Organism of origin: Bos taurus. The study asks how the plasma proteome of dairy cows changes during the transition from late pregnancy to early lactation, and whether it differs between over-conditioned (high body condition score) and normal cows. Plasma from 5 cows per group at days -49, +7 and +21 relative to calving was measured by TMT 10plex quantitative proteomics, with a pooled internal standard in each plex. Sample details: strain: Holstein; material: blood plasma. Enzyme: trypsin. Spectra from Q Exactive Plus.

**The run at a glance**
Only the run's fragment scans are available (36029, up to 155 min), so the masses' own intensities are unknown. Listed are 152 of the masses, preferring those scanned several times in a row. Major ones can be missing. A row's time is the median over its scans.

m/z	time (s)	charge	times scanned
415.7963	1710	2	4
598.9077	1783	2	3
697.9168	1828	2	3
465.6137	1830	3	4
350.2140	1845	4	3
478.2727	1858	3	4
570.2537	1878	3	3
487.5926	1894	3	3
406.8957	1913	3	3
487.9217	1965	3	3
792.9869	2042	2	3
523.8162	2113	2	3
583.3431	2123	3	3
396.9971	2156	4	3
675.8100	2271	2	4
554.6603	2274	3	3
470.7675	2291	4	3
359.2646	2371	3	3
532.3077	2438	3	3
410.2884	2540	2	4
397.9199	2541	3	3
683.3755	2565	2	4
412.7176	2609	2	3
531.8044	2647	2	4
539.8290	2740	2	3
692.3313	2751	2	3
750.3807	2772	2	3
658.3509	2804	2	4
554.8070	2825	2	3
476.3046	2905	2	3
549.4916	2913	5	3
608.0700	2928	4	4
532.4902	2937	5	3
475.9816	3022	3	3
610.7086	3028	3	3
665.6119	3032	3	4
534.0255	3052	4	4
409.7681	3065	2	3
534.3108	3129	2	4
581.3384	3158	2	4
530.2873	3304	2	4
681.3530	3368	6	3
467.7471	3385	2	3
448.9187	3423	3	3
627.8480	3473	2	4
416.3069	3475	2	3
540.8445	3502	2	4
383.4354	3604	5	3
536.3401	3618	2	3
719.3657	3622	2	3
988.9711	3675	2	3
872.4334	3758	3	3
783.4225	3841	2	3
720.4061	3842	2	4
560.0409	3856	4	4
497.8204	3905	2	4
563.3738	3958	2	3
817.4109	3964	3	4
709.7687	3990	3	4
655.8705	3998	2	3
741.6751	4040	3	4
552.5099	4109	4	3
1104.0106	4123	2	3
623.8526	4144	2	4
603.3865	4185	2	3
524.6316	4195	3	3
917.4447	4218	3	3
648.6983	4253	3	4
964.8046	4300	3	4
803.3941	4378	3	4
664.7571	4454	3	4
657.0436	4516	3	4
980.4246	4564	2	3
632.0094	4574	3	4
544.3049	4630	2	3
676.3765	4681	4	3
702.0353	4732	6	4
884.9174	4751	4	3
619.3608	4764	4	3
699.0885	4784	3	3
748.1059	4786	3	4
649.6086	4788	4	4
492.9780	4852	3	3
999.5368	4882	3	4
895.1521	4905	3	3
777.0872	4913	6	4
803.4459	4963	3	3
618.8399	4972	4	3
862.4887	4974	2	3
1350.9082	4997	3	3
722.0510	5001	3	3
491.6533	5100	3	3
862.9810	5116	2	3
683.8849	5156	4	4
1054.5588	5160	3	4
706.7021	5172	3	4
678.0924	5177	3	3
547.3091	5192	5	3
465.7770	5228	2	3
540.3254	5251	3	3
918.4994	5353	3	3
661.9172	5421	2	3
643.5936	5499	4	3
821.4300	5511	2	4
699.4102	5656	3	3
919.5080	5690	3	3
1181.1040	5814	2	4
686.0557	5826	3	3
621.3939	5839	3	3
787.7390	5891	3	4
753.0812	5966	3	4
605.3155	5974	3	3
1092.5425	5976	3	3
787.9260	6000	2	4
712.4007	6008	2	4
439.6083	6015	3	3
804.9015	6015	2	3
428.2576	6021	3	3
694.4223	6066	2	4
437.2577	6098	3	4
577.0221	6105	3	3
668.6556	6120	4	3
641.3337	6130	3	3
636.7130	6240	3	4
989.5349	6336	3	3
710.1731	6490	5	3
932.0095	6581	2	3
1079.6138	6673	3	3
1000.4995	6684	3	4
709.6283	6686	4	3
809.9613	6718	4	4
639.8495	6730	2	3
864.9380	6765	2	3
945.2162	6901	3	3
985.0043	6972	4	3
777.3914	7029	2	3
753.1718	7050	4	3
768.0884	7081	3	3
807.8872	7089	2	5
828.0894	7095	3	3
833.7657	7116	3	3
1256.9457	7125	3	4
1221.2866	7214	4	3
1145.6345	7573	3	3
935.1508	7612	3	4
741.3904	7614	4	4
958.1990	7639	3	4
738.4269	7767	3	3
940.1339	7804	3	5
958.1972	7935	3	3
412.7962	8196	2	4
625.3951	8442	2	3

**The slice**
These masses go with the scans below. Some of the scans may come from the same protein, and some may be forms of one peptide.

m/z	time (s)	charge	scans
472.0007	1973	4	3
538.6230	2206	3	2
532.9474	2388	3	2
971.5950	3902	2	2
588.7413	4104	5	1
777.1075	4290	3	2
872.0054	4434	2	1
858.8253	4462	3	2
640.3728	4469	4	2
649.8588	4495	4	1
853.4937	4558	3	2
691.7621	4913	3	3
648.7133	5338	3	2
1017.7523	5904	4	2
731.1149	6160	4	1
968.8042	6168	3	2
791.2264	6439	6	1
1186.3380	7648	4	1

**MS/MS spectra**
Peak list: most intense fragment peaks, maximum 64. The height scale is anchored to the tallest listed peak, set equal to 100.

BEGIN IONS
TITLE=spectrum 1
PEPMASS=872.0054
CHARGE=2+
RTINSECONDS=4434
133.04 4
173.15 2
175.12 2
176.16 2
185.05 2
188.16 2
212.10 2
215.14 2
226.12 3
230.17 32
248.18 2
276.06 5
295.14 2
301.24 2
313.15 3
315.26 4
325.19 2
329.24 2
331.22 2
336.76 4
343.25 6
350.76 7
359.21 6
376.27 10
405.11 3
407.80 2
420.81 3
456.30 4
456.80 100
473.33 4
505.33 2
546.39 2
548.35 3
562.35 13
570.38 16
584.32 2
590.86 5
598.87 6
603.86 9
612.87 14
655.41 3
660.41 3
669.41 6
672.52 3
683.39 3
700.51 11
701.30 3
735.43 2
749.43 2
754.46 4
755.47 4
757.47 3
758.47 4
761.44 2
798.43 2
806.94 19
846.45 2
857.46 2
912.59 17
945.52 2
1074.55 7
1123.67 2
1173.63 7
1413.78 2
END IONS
First choice: (tmt)-EPQVYVLDPPK(tmt) [strong]
Protein: Ig-like domain-containing protein (A0AAA9T0J6)
Peaks accounted for: tag ion = 230.17, a1 = 331.22, b1 = 359.21, y1 = 376.27, y2-NH3 = 456.30, y2 = 473.33, y3 = 570.38, b3 = 584.32, b4 = 683.39, b5 = 846.45, b6 = 945.52, b8 = 1173.63

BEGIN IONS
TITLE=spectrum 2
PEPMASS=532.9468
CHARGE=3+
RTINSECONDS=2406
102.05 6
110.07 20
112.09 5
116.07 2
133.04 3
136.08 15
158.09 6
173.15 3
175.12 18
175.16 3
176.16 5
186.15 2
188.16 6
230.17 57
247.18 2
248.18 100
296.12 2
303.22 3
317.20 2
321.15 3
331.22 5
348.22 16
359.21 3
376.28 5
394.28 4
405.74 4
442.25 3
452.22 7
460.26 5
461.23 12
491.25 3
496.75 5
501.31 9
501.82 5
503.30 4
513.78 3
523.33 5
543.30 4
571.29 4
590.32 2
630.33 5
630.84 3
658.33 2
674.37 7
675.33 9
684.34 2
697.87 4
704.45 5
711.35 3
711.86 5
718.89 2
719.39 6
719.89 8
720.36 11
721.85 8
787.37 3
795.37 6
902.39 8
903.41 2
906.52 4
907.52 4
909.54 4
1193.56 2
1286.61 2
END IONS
First choice: (tmt)-Q(-nh3)TESEDK(tmt)YR [moderate]
Protein: Ig-like domain-containing protein (A0AAA9T0J6), if the peptide is right
Peaks accounted for: immonium E = 102.05, immonium R-NH3 = 112.09, immonium Y = 136.08, y1-NH3 = 158.09, y1 = 175.12, tag ion = 230.17, y2-NH3 = 321.15, y3^2+ = 348.22, y4^2+ = 405.74, b2 = 442.25, y6^2+ = 513.78, a3 = 543.30, b3 = 571.29, b7^2+ = 630.33, b4 = 658.33, b8^2+ = 711.86, b5 = 787.37, b6 = 902.39

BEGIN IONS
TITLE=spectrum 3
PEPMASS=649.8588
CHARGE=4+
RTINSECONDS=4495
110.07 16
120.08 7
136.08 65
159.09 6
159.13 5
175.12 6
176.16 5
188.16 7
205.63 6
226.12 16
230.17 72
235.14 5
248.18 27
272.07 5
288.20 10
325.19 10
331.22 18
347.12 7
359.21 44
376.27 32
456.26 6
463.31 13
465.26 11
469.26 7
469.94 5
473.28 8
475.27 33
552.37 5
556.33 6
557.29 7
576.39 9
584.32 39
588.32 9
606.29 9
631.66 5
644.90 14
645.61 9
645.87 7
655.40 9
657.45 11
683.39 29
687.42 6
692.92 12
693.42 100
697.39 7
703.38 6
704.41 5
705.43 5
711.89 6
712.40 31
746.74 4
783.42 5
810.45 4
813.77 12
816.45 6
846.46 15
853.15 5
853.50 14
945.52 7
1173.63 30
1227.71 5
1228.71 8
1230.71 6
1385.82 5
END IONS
Against scan 1, the neutral mass is about 853.41 Da heavier. Recurring here: that scan's b1, b3, b4, b5, b6 and y1.
First choice: (tmt)-EPQVYVLDPPK(tmt)EELSK(tmt) + a calcium ion in place of two protons (+37.947 Da) (site open) [strong]
Protein: Ig-like domain-containing protein (A0AAA9T0J6)
Peaks accounted for: immonium Y = 136.08, int PQ = 226.12, tag ion = 230.17, int PQV = 325.19, a1 = 331.22, b1 = 359.21, y1 = 376.27, b2 = 456.26, y2 = 463.31, int PPK(tmt) = 552.37, a3 = 556.33, y3 = 576.39, b3 = 584.32, y7^2+ = 644.90, prec-NH3^4+ = 645.61, a4 = 655.40, b4 = 683.39, y4-H2O = 687.42, y8^2+ = 693.42, y4 = 705.43, y15^3+ = 746.74, int PPK(tmt)EE = 810.45, b5 = 846.46, b6 = 945.52, y8 = 1385.82

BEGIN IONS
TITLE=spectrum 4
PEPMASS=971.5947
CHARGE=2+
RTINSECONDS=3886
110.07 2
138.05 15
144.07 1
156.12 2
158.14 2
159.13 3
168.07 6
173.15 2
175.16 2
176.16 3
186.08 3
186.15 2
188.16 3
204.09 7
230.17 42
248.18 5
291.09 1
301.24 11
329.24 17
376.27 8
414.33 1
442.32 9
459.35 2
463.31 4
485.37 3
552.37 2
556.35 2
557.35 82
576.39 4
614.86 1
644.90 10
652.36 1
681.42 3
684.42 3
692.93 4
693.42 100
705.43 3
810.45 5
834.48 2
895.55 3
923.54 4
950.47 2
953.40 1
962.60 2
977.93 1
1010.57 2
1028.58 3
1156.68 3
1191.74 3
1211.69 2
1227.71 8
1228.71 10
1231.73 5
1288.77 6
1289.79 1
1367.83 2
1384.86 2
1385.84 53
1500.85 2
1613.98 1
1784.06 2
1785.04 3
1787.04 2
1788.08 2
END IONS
Against scan 3, this peptide measures about 654.23 Da lighter. Shared peaks include that scan's y1, y2, y3, y4, y7^2+, y8 and y8^2+.
First choice: (tmt)-VLDPPK(tmt)EELSK(tmt) [very strong]
Protein: Ig-like domain-containing protein (A0AAA9T0J6)
Peaks accounted for: tag ion = 230.17, a1 = 301.24, b1 = 329.24, y1 = 376.27, a2 = 414.33, b2 = 442.32, y2 = 463.31, int PPK(tmt) = 552.37, b3 = 557.35, y3 = 576.39, y7^2+ = 644.90, int PPK(tmt)E = 681.42, y8-H2O^2+ = 684.42, y8^2+ = 693.42, y4 = 705.43, int PPK(tmt)EE = 810.45, y5 = 834.48, int PPK(tmt)EEL = 923.54, y6 = 1191.74, y7 = 1288.77, y8-H2O = 1367.83, y8 = 1385.84

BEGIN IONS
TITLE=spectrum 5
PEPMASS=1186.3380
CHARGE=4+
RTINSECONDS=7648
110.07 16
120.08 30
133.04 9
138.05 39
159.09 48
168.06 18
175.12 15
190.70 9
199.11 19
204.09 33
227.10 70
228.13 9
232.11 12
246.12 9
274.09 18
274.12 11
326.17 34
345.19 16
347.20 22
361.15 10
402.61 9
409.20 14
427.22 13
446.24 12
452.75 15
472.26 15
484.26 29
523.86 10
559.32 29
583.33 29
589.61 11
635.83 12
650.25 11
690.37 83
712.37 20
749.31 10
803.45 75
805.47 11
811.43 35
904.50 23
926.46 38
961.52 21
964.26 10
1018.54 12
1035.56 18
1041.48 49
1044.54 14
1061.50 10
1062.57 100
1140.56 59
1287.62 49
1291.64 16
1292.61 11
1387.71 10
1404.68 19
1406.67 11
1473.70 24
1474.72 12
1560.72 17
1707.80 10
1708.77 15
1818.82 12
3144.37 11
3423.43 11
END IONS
First choice: (tmt)-DTLMITGTPEVTC(cam)VVVNVGHDNPEVQFSWFVDDVEVHTAR [very strong]
Protein: Ig-like domain-containing protein (A0AAA9T0J6)
Peaks accounted for: immonium H = 110.07, immonium F = 120.08, immonium C(cam) = 133.04, immonium W = 159.09, y1 = 175.12, int TP = 199.11, int PE = 227.10, int VQ = 228.13, int SW-CO = 246.12, int SW = 274.12, int PEV = 326.17, b1 = 345.19, y3 = 347.20, int VTC(cam) = 361.15, int TPEV = 427.22, b2 = 446.24, y4 = 484.26, b3 = 559.32, y5 = 583.33, b4 = 690.37, y6 = 712.37, b5 = 803.45, y7 = 811.43, b6 = 904.50, y8 = 926.46, b7 = 961.52, y9 = 1041.48, b8-H2O = 1044.54, b8 = 1062.57, y10 = 1140.56, y11 = 1287.62, b22^2+ = 1291.64, y22^2+ = 1292.61, b11 = 1387.71, b24^2+ = 1404.68, y12 = 1473.70, y13 = 1560.72, y14 = 1707.80, y15-NH3 = 1818.82

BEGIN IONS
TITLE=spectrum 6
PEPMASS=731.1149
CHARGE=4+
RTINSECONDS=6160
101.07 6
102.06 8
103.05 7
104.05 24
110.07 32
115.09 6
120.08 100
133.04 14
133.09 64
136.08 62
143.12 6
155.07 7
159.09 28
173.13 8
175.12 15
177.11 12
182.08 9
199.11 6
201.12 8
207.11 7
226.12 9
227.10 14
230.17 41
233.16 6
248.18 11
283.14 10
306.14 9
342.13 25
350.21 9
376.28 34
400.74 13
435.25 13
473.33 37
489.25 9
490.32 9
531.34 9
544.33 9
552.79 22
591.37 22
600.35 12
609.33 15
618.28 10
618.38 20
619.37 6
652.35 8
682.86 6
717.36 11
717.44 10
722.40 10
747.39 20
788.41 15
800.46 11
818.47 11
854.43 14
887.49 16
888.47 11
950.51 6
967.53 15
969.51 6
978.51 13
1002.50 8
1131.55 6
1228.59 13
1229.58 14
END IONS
First choice: (tmt)-STLSVTC(cam)M(ox)VTGFYPEDVAVEWQR via the M+1 peak [strong]
Protein: Ig-like domain-containing protein (A0AAA9T0J6)
Peaks accounted for: immonium Q = 101.07, immonium E = 102.06, immonium M = 104.05, immonium F = 120.08, immonium C(cam) = 133.04, immonium Y = 136.08, immonium W = 159.09, y1 = 175.12, tag ion = 230.17, int TGF = 306.14, int PED = 342.13, y3 = 489.25, b3 = 531.34, b4-H2O = 600.35, y5 = 717.36, b5 = 717.44, y6 = 788.41, b6-H2O = 800.46, b6 = 818.47, y7 = 887.49, a7 = 950.51, b7 = 978.51, y8 = 1002.50, y9 = 1131.55, y10 = 1228.59, y10 isotope = 1229.58

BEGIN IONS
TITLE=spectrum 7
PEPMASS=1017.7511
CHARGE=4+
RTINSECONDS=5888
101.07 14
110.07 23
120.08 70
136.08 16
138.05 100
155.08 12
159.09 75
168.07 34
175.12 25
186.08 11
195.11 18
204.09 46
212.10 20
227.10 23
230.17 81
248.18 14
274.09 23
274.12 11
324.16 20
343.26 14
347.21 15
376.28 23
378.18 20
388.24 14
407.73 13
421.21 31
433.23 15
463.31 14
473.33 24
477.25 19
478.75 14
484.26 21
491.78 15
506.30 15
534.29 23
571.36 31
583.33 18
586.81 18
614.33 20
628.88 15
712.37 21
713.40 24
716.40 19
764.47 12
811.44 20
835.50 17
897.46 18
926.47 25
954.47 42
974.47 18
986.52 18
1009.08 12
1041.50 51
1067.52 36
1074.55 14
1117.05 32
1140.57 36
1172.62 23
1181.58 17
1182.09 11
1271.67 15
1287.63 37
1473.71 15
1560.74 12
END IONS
Against scan 5, this peptide measures about 674.35 Da lighter. The peaks in common include that scan's y6, y7, y8, y9, y10, y11, y12 and y13. Moved by the same mass, divided by the ion's charge: that scan's b22^2+ to 954.47 (b16^2+ here), b24^2+ to 1067.52 (b18^2+ here).
First choice: (tmt)-GTPEVTC(cam)VVVNVGHDNPEVQFSWFVDDVEVHTAR [very strong]
Protein: Ig-like domain-containing protein (A0AAA9T0J6)
Peaks accounted for: immonium Q = 101.07, immonium H = 110.07, immonium F = 120.08, immonium W = 159.09, y1 = 175.12, y5^3+ = 195.11, int NP = 212.10, int PE = 227.10, tag ion = 230.17, int SW = 274.12, y3 = 347.21, b2 = 388.24, y4 = 484.26, y5 = 583.33, b4 = 614.33, y6 = 712.37, b5 = 713.40, y7 = 811.44, b15^2+ = 897.46, y8 = 926.47, b16^2+ = 954.47, b7 = 974.47, y9 = 1041.50, b18^2+ = 1067.52, b19^2+ = 1117.05, y10 = 1140.57, b9 = 1172.62, b10 = 1271.67, y11 = 1287.63, y12 = 1473.71, y13 = 1560.74

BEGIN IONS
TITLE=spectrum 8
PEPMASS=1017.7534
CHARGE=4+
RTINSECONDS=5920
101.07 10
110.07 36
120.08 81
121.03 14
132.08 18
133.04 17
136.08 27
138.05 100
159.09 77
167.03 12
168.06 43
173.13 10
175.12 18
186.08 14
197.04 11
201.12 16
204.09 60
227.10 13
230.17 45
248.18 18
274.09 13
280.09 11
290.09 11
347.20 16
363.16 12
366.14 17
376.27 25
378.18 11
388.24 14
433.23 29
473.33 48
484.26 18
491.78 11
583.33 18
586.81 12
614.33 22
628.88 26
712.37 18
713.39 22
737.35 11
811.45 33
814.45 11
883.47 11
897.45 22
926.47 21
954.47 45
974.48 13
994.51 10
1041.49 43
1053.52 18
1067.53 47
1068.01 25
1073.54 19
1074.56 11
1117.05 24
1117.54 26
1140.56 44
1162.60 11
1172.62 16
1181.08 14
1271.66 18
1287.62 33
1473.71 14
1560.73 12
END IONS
The same precursor as scan 7. Recurring here: scan 7's y6, y7, y8, y9, y10, y11, y12 and y13.
First choice: (tmt)-GTPEVTC(cam)VVVNVGHDNPEVQFSWFVDDVEVHTAR [very strong]
Protein: Ig-like domain-containing protein (A0AAA9T0J6)
Peaks accounted for: immonium Q = 101.07, immonium H = 110.07, immonium F = 120.08, immonium C(cam) = 133.04, immonium W = 159.09, int VT-CO = 173.13, y1 = 175.12, int VT = 201.12, int PE = 227.10, tag ion = 230.17, y3 = 347.20, int QFS = 363.16, b2 = 388.24, y4 = 484.26, y5 = 583.33, b4 = 614.33, y6 = 712.37, b5 = 713.39, y12^2+ = 737.35, y7 = 811.45, b6 = 814.45, b15^2+ = 897.45, y8 = 926.47, b16^2+ = 954.47, b7 = 974.48, b17-NH3^2+ = 994.51, y9 = 1041.49, b18^2+ = 1067.53, b8 = 1073.54, b19^2+ = 1117.05, y10 = 1140.56, b9 = 1172.62, b20^2+ = 1181.08, b10 = 1271.66, y11 = 1287.62, y12 = 1473.71, y13 = 1560.73

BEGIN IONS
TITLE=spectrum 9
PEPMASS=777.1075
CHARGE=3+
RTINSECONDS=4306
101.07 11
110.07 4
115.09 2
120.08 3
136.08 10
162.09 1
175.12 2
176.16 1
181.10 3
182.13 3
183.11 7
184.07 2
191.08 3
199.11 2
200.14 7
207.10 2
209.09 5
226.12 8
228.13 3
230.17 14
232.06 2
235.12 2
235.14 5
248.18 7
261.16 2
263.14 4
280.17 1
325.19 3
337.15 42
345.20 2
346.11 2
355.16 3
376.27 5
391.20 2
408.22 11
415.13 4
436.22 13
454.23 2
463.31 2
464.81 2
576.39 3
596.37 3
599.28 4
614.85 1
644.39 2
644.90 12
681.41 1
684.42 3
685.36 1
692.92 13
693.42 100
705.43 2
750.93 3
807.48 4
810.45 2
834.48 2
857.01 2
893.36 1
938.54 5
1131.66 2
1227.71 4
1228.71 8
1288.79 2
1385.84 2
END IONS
Relative to scan 3, the neutral mass is about 267.11 Da lighter. Recurring here: that scan's y1, y2, y3, y4, y7^2+, y8 and y8^2+.
First choice: EPQVYVLDPPK(tmt)EELSK(tmt) [very strong]
Protein: Ig-like domain-containing protein (A0AAA9T0J6)
Peaks accounted for: immonium Q = 101.07, immonium Y = 136.08, a2 = 199.11, int QV-CO = 200.14, b2-H2O = 209.09, int PQ = 226.12, int QV = 228.13, tag ion = 230.17, int VY-CO = 235.14, int VY = 263.14, int PQV = 325.19, b3-H2O = 337.15, b3 = 355.16, y1 = 376.27, int QVY = 391.20, b4-H2O = 436.22, b4 = 454.23, y2 = 463.31, y3 = 576.39, y6^2+ = 596.37, b5-H2O = 599.28, y7^2+ = 644.90, int PPK(tmt)E = 681.41, y8-H2O^2+ = 684.42, y8^2+ = 693.42, y4 = 705.43, y9^2+ = 750.93, y10^2+ = 807.48, y5 = 834.48, y11^2+ = 857.01, y12^2+ = 938.54, y7 = 1288.79, y8 = 1385.84

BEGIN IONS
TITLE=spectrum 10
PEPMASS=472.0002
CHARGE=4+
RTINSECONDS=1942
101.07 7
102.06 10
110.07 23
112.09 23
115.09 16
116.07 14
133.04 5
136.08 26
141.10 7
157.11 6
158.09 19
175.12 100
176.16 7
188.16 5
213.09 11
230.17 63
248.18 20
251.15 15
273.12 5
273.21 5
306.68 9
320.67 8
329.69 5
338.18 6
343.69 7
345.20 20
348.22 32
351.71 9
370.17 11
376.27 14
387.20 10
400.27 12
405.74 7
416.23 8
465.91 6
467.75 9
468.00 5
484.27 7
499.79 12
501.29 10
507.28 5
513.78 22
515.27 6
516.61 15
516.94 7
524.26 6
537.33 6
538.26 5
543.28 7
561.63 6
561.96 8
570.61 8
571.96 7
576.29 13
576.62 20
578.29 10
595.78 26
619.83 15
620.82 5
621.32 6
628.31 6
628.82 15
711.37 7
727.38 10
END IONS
First choice: (tmt)-N(deam)RQTESEDK(tmt)YR [very strong]
Protein: Ig-like domain-containing protein (A0AAA9T0J6)
Peaks accounted for: immonium Q = 101.07, immonium E = 102.06, immonium R-NH3 = 112.09, immonium Y = 136.08, y1-H2O = 157.11, y1-NH3 = 158.09, y1 = 175.12, tag ion = 230.17, b2^2+ = 251.15, y2 = 338.18, b1 = 345.20, y3^2+ = 348.22, y4^2+ = 405.74, prec-NH3^4+ = 467.75, prec-NH3^4+ isotope = 468.00, b2-NH3 = 484.27, b2 = 501.29, y6^2+ = 513.78, b9^3+ = 516.61, b7^2+ = 538.26, y7^2+ = 578.29, b8^2+ = 595.78, y8^2+ = 628.82

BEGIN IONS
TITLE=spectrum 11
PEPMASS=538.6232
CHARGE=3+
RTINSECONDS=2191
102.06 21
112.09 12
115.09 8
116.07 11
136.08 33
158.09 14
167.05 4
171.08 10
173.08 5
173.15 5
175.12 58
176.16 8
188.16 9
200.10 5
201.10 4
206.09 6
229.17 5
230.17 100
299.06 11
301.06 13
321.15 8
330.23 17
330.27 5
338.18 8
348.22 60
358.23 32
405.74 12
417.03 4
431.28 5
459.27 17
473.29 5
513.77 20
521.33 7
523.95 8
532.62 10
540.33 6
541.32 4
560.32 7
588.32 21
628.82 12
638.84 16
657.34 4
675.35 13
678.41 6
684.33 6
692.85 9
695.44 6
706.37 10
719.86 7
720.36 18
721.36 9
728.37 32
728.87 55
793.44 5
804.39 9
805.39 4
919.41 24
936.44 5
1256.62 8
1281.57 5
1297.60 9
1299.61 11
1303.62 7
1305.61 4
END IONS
Against scan 10, the neutral mass is about 271.12 Da lighter. The peaks in common include that scan's y1, y2, y3^2+, y4^2+, y6^2+ and y8^2+.
First choice: (tmt)-QTESEDK(tmt)YR [very strong]
Protein: Ig-like domain-containing protein (A0AAA9T0J6)
Peaks accounted for: immonium E = 102.06, immonium R-NH3 = 112.09, immonium Y = 136.08, y1-NH3 = 158.09, y1 = 175.12, tag ion = 230.17, y2-NH3 = 321.15, a1 = 330.23, y2 = 338.18, y3^2+ = 348.22, b1 = 358.23, y4^2+ = 405.74, a2 = 431.28, b2 = 459.27, int DK(tmt) = 473.29, y6^2+ = 513.77, prec-H2O^3+ = 532.62, a3 = 560.32, b3 = 588.32, y8^2+ = 628.82, b7^2+ = 638.84, b4-H2O = 657.34, b4 = 675.35, y3-NH3 = 678.41, y3 = 695.44, y4-NH3 = 793.44, b5 = 804.39, b6 = 919.41, y8 = 1256.62

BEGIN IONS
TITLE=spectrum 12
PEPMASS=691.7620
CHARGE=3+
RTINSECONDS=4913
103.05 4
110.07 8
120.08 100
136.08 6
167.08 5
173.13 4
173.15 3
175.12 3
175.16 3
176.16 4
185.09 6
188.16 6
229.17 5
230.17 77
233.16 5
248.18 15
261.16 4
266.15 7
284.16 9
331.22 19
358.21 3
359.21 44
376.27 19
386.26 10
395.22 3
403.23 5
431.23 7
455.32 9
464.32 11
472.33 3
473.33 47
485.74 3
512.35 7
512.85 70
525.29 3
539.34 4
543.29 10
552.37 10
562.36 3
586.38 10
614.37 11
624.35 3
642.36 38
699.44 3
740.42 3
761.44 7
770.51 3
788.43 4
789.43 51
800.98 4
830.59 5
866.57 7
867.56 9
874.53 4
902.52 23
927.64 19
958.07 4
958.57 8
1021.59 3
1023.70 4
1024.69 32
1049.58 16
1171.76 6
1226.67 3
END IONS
First choice: (tmt)-EPSVFIFPPK(tmt)PK(tmt) [very strong]
Protein: Ig-like domain-containing protein (A0AAA9T0J6)
Peaks accounted for: immonium F = 120.08, int PS-H2O = 167.08, int PS = 185.09, tag ion = 230.17, int FI-CO = 233.16, int FI = 261.16, int PSV-H2O = 266.15, int PSV = 284.16, a1 = 331.22, int IFP = 358.21, b1 = 359.21, y1 = 376.27, int PSVF = 431.23, y2-H2O = 455.32, y4^2+ = 464.32, y2 = 473.33, y5^2+ = 512.85, b3-H2O = 525.29, b3 = 543.29, int PPK(tmt) = 552.37, y6^2+ = 586.38, a4 = 614.37, b4-H2O = 624.35, b4 = 642.36, int FPPK(tmt) = 699.44, a5 = 761.44, b5 = 789.43, b10^2+ = 800.98, y3 = 830.59, b6 = 902.52, y4 = 927.64, a7 = 1021.59, y5 = 1024.69, b7 = 1049.58, y6 = 1171.76

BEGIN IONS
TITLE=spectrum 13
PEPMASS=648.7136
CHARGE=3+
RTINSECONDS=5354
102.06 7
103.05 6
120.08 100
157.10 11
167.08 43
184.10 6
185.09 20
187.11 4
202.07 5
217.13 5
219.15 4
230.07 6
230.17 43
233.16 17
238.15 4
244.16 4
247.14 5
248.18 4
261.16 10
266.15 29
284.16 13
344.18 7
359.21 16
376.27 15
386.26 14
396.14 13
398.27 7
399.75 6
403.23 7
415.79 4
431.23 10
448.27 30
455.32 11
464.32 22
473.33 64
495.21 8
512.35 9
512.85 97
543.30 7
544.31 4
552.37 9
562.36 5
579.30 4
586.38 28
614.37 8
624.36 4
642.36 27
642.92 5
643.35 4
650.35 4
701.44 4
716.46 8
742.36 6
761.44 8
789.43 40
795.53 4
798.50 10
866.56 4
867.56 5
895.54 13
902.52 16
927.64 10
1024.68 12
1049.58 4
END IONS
Compared with scan 12, the neutral mass is about 129.15 Da lighter. Recurring here: that scan's b1, b3, b4, b5, b6, b7, y1 and y2. Moved by the same mass, divided by the ion's charge: that scan's y3 to 701.44, y4^2+ to 399.75, y5 to 895.54, y5^2+ to 448.27.
First choice: (tmt)-EPSVFIFPPK(succ)PK(tmt) [strong]
Protein: Ig-like domain-containing protein (A0AAA9T0J6)
Peaks accounted for: immonium E = 102.06, immonium F = 120.08, tag ion = 230.17, int PSV-H2O = 266.15, int PSV = 284.16, b1 = 359.21, y1 = 376.27, y4^2+ = 399.75, int PSVF = 431.23, y5^2+ = 448.27, y2-H2O = 455.32, y2 = 473.33, b3 = 543.30, int PSVFI = 544.31, a4 = 614.37, b4-H2O = 624.36, b4 = 642.36, y3 = 701.44, a5 = 761.44, b5 = 789.43, y5 = 895.54, b6 = 902.52, b7 = 1049.58

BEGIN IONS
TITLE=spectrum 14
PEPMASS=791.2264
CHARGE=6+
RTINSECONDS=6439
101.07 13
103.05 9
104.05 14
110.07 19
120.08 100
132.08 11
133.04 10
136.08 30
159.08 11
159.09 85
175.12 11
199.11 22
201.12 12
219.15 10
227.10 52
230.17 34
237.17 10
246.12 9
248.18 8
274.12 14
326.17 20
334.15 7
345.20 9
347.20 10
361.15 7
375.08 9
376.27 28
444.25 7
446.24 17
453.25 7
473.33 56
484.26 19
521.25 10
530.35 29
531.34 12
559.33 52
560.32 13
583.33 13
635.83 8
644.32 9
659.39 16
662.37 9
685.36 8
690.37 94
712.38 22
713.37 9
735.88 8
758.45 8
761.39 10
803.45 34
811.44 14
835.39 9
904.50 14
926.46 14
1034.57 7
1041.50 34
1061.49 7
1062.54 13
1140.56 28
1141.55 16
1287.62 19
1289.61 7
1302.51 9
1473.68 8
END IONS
Same neutral mass as scan 5, at another charge, but 20 min earlier. Shared peaks include scan 5's y5, y6, y7, y8, y9, y10, y11 and y12.
First choice: (tmt)-DTLMITGTPEVTC(cam)VVVNVGHDNPEVQFSWFVDDVEVHTAR [strong]
Protein: Ig-like domain-containing protein (A0AAA9T0J6)
Peaks accounted for: immonium Q = 101.07, immonium M = 104.05, immonium H = 110.07, immonium F = 120.08, immonium C(cam) = 133.04, int TG = 159.08, immonium W = 159.09, y1 = 175.12, int TP = 199.11, int VT = 201.12, int PE = 227.10, tag ion = 230.17, int SW-CO = 246.12, int SW = 274.12, int PEV = 326.17, int WF = 334.15, b1 = 345.20, y3 = 347.20, int VTC(cam) = 361.15, b2 = 446.24, y4 = 484.26, y9^2+ = 521.25, a3 = 531.34, b3 = 559.33, y5 = 583.33, y11^2+ = 644.32, a4 = 662.37, b4 = 690.37, y6 = 712.38, b5 = 803.45, y7 = 811.44, b6 = 904.50, y8 = 926.46, y9 = 1041.50, y10 = 1140.56, y11 = 1287.62, y12 = 1473.68

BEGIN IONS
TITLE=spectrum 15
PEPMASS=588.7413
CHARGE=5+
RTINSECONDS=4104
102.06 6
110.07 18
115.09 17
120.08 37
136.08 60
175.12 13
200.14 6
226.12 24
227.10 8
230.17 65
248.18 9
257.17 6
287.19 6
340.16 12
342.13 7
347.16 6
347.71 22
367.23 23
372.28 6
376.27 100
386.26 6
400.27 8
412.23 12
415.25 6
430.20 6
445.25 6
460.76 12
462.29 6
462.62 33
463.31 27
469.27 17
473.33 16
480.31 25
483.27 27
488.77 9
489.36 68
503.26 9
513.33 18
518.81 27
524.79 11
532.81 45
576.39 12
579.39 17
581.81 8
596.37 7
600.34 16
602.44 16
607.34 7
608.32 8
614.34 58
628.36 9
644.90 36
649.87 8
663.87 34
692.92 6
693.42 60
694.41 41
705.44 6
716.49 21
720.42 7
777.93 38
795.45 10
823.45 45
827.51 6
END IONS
Relative to scan 9, the neutral mass is about 610.37 Da heavier. Recurring here: scan 9's y1, y2, y3, y6^2+, y7^2+ and y8^2+.
First choice: (tmt)-GPAREPQVYVLDPPK(tmt)EELSK(tmt) [very strong]
Protein: Ig-like domain-containing protein (A0AAA9T0J6)
Peaks accounted for: immonium E = 102.06, immonium Y = 136.08, int PQ = 226.12, int EP = 227.10, tag ion = 230.17, b1 = 287.19, y1 = 376.27, y8^3+ = 462.62, y2 = 463.31, b7^2+ = 483.27, b8^2+ = 532.81, y3 = 576.39, y6^2+ = 596.37, b9^2+ = 614.34, y7^2+ = 644.90, b10^2+ = 663.87, y8^2+ = 693.42, b11^2+ = 720.42, b12^2+ = 777.93
Likely also present: (tmt)-HLVDEPQNLIK(tmt), charge 3, m/z 588.69; its peaks: b2 = 480.31, y2 = 489.36, y3 = 602.44, b4 = 694.41, y4 = 716.49, b5 = 823.45

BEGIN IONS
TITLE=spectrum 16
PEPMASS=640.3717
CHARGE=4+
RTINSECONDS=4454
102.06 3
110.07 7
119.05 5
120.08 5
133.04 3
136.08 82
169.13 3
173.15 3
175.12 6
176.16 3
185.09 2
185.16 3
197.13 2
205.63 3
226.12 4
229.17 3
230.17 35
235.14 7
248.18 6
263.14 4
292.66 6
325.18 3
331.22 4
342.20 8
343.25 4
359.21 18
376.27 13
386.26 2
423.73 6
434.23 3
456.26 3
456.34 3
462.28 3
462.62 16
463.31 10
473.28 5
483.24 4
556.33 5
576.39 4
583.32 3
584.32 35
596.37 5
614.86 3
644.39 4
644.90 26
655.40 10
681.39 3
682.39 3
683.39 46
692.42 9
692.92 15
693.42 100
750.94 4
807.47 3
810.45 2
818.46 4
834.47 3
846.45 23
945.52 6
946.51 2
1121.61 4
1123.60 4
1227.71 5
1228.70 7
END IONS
Against scan 9, the neutral mass is about 229.16 Da heavier. Shared peaks include that scan's y2, y3, y5, y6^2+, y7^2+, y8^2+, y9^2+ and y10^2+. Shifted by that mass: that scan's b3 to 584.32, b4 to 683.39.
First choice: (tmt)-EPQVYVLDPPK(tmt)EELSK(tmt) [very strong]
Protein: Ig-like domain-containing protein (A0AAA9T0J6)
Peaks accounted for: immonium E = 102.06, immonium Y = 136.08, int PQ = 226.12, tag ion = 230.17, int VY-CO = 235.14, int VY = 263.14, int PQV = 325.18, a1 = 331.22, b1 = 359.21, y1 = 376.27, b2 = 456.26, y8^3+ = 462.62, y2 = 463.31, a3 = 556.33, y3 = 576.39, b3 = 584.32, y6^2+ = 596.37, y7^2+ = 644.90, a4 = 655.40, b4 = 683.39, y8^2+ = 693.42, y9^2+ = 750.94, y10^2+ = 807.47, a5 = 818.46, y5 = 834.47, b5 = 846.45, b6 = 945.52

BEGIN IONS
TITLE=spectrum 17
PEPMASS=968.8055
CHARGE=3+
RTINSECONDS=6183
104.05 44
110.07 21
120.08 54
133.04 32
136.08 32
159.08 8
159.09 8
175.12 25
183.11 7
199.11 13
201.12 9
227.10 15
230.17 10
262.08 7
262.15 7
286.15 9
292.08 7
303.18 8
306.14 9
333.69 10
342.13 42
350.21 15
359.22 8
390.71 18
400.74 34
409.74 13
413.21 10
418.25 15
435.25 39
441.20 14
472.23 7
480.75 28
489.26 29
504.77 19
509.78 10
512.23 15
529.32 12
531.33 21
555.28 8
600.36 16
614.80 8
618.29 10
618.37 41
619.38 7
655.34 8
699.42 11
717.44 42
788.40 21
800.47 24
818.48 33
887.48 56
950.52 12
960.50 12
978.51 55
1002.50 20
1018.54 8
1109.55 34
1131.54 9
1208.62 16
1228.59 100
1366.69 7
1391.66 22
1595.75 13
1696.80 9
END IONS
First choice: (tmt)-STLSVTC(cam)MVTGFYPEDVAVEWQR [very strong]
Protein: Ig-like domain-containing protein (A0AAA9T0J6)
Peaks accounted for: immonium M = 104.05, immonium F = 120.08, immonium C(cam) = 133.04, immonium Y = 136.08, int TG = 159.08, immonium W = 159.09, y1 = 175.12, int LS-H2O = 183.11, int PE-CO = 199.11, int LS = 201.12, int PE = 227.10, tag ion = 230.17, int TC(cam) = 262.08, y2-NH3 = 286.15, int C(cam)M = 292.08, y2 = 303.18, int TGF = 306.14, int PED = 342.13, b2 = 418.25, int PEDV = 441.20, y3-NH3 = 472.23, y3 = 489.26, int PEDVA = 512.23, b3 = 531.33, b4-H2O = 600.36, y10^2+ = 614.80, y4 = 618.29, b4 = 618.37, b5-H2O = 699.42, y6 = 788.40, b6-H2O = 800.47, b6 = 818.48, a7 = 950.52, b7-H2O = 960.50, b7 = 978.51, y8 = 1002.50, b8 = 1109.55, y9 = 1131.54, b9 = 1208.62, y10 = 1228.59, b11 = 1366.69, y11 = 1391.66, y13 = 1595.75, y14 = 1696.80

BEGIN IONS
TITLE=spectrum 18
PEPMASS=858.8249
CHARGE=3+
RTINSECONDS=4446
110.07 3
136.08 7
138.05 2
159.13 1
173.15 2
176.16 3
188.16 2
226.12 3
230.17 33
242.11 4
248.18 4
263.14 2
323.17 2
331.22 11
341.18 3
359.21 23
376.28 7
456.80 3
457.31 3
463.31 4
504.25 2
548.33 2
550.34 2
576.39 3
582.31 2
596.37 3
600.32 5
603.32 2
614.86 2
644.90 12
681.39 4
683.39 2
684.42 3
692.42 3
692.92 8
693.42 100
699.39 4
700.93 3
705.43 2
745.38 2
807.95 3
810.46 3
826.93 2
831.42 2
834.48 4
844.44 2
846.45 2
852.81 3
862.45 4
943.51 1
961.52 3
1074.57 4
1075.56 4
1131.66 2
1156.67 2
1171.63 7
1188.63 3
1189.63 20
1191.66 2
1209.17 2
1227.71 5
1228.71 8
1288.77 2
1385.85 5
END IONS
Compared with scan 16, the neutral mass is about 16.00 Da heavier. Recurring here: scan 16's b1, y1, y2, y3, y5, y6^2+, y7^2+ and y8^2+. Moved by the same mass: that scan's b3 to 600.32, b4 to 699.39, b5 to 862.45, b6 to 961.52.
First choice: (tmt)-EP(ox)QVYVLDPPK(tmt)EELSK(tmt) [moderate]
Protein: Ig-like domain-containing protein (A0AAA9T0J6), if the peptide is right
Peaks accounted for: immonium Y = 136.08, tag ion = 230.17, int P(ox)Q = 242.11, int VY = 263.14, a1 = 331.22, int P(ox)QV = 341.18, b1 = 359.21, y1 = 376.28, y2 = 463.31, int P(ox)QVY = 504.25, y3 = 576.39, b3-H2O = 582.31, y6^2+ = 596.37, b3 = 600.32, y7^2+ = 644.90, y8-H2O^2+ = 684.42, y8^2+ = 693.42, b4 = 699.39, y4 = 705.43, int PPK(tmt)EE = 810.46, y5 = 834.48, b5-H2O = 844.44, prec-H2O^3+ = 852.81, b5 = 862.45, b6-H2O = 943.51, b6 = 961.52, b8-H2O = 1171.63, b8 = 1189.63

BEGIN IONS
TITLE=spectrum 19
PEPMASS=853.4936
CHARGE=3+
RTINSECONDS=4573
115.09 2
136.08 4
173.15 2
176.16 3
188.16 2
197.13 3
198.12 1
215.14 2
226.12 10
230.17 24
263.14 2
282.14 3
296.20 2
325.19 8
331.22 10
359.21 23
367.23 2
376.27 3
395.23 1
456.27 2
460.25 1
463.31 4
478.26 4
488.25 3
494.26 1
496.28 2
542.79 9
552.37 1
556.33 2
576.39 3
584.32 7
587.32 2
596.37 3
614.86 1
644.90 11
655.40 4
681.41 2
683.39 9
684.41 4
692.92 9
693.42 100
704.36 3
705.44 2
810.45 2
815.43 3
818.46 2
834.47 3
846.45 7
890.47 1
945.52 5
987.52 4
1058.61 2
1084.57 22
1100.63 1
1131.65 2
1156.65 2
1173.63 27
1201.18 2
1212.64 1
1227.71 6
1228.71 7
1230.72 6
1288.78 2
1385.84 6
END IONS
The same neutral mass as scan 16, in a different charge state, but 2 min later. The peaks in common include scan 16's b6, y1, y2, y3, y5, y6^2+, y7^2+ and y8^2+.
First choice: (tmt)-EPQVYVLDPPK(tmt)EELSK(tmt) [very strong]
Protein: Ig-like domain-containing protein (A0AAA9T0J6)
Peaks accounted for: immonium Y = 136.08, int PQ-CO = 198.12, int PQ = 226.12, tag ion = 230.17, int VY = 263.14, int PQV = 325.19, a1 = 331.22, b1 = 359.21, y1 = 376.27, b2 = 456.27, y2 = 463.31, int PQVY = 488.25, int PPK(tmt) = 552.37, a3 = 556.33, y3 = 576.39, b3 = 584.32, int PQVYV = 587.32, y6^2+ = 596.37, y7^2+ = 644.90, a4 = 655.40, int PPK(tmt)E = 681.41, b4 = 683.39, y8^2+ = 693.42, y4 = 705.44, int PPK(tmt)EE = 810.45, a5 = 818.46, y5 = 834.47, b5 = 846.45, b6 = 945.52, b7 = 1058.61, y15^2+ = 1100.63, b8 = 1173.63, y7 = 1288.78, y8 = 1385.84

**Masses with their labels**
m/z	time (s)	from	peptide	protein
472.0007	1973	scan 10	(tmt)-N(deam)RQTESEDK(tmt)YR	Ig-like domain-containing protein (A0AAA9T0J6)
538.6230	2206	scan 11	(tmt)-QTESEDK(tmt)YR	Ig-like domain-containing protein (A0AAA9T0J6)
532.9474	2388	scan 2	(tmt)-Q(-nh3)TESEDK(tmt)YR (uncertain)	Ig-like domain-containing protein (A0AAA9T0J6), if the peptide is right
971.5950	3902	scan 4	(tmt)-VLDPPK(tmt)EELSK(tmt)	Ig-like domain-containing protein (A0AAA9T0J6)
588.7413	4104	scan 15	(tmt)-GPAREPQVYVLDPPK(tmt)EELSK(tmt)	Ig-like domain-containing protein (A0AAA9T0J6)
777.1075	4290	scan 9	EPQVYVLDPPK(tmt)EELSK(tmt)	Ig-like domain-containing protein (A0AAA9T0J6)
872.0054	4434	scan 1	(tmt)-EPQVYVLDPPK(tmt)	Ig-like domain-containing protein (A0AAA9T0J6)
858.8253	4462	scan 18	(tmt)-EP(ox)QVYVLDPPK(tmt)EELSK(tmt) (uncertain)	Ig-like domain-containing protein (A0AAA9T0J6), if the peptide is right
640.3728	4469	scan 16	(tmt)-EPQVYVLDPPK(tmt)EELSK(tmt)	Ig-like domain-containing protein (A0AAA9T0J6)
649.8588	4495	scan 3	(tmt)-EPQVYVLDPPK(tmt)EELSK(tmt) and a calcium ion in place of two protons (+37.947 Da), position not fixed by the fragments	Ig-like domain-containing protein (A0AAA9T0J6)
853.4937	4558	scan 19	(tmt)-EPQVYVLDPPK(tmt)EELSK(tmt)	Ig-like domain-containing protein (A0AAA9T0J6)
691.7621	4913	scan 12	(tmt)-EPSVFIFPPK(tmt)PK(tmt)	Ig-like domain-containing protein (A0AAA9T0J6)
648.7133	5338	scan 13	(tmt)-EPSVFIFPPK(succ)PK(tmt)	Ig-like domain-containing protein (A0AAA9T0J6)
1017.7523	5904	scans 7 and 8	(tmt)-GTPEVTC(cam)VVVNVGHDNPEVQFSWFVDDVEVHTAR	Ig-like domain-containing protein (A0AAA9T0J6)
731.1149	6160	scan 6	(tmt)-STLSVTC(cam)M(ox)VTGFYPEDVAVEWQR via the M+1 peak	Ig-like domain-containing protein (A0AAA9T0J6)
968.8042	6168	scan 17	(tmt)-STLSVTC(cam)MVTGFYPEDVAVEWQR	Ig-like domain-containing protein (A0AAA9T0J6)
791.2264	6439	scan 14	(tmt)-DTLMITGTPEVTC(cam)VVVNVGHDNPEVQFSWFVDDVEVHTAR	Ig-like domain-containing protein (A0AAA9T0J6)
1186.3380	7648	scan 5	(tmt)-DTLMITGTPEVTC(cam)VVVNVGHDNPEVQFSWFVDDVEVHTAR	Ig-like domain-containing protein (A0AAA9T0J6)

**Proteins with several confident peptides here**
- Scans 1, 3, 4, 5, 6, 7, 8, 9, 10, 11, 12, 13, 14, 15, 16, 17 and 19: 10 peptides of Ig-like domain-containing protein (A0AAA9T0J6). These scans cover residues 82-133 and 186-239 of its 364 residues. Scans 2 and 18 may belong here too.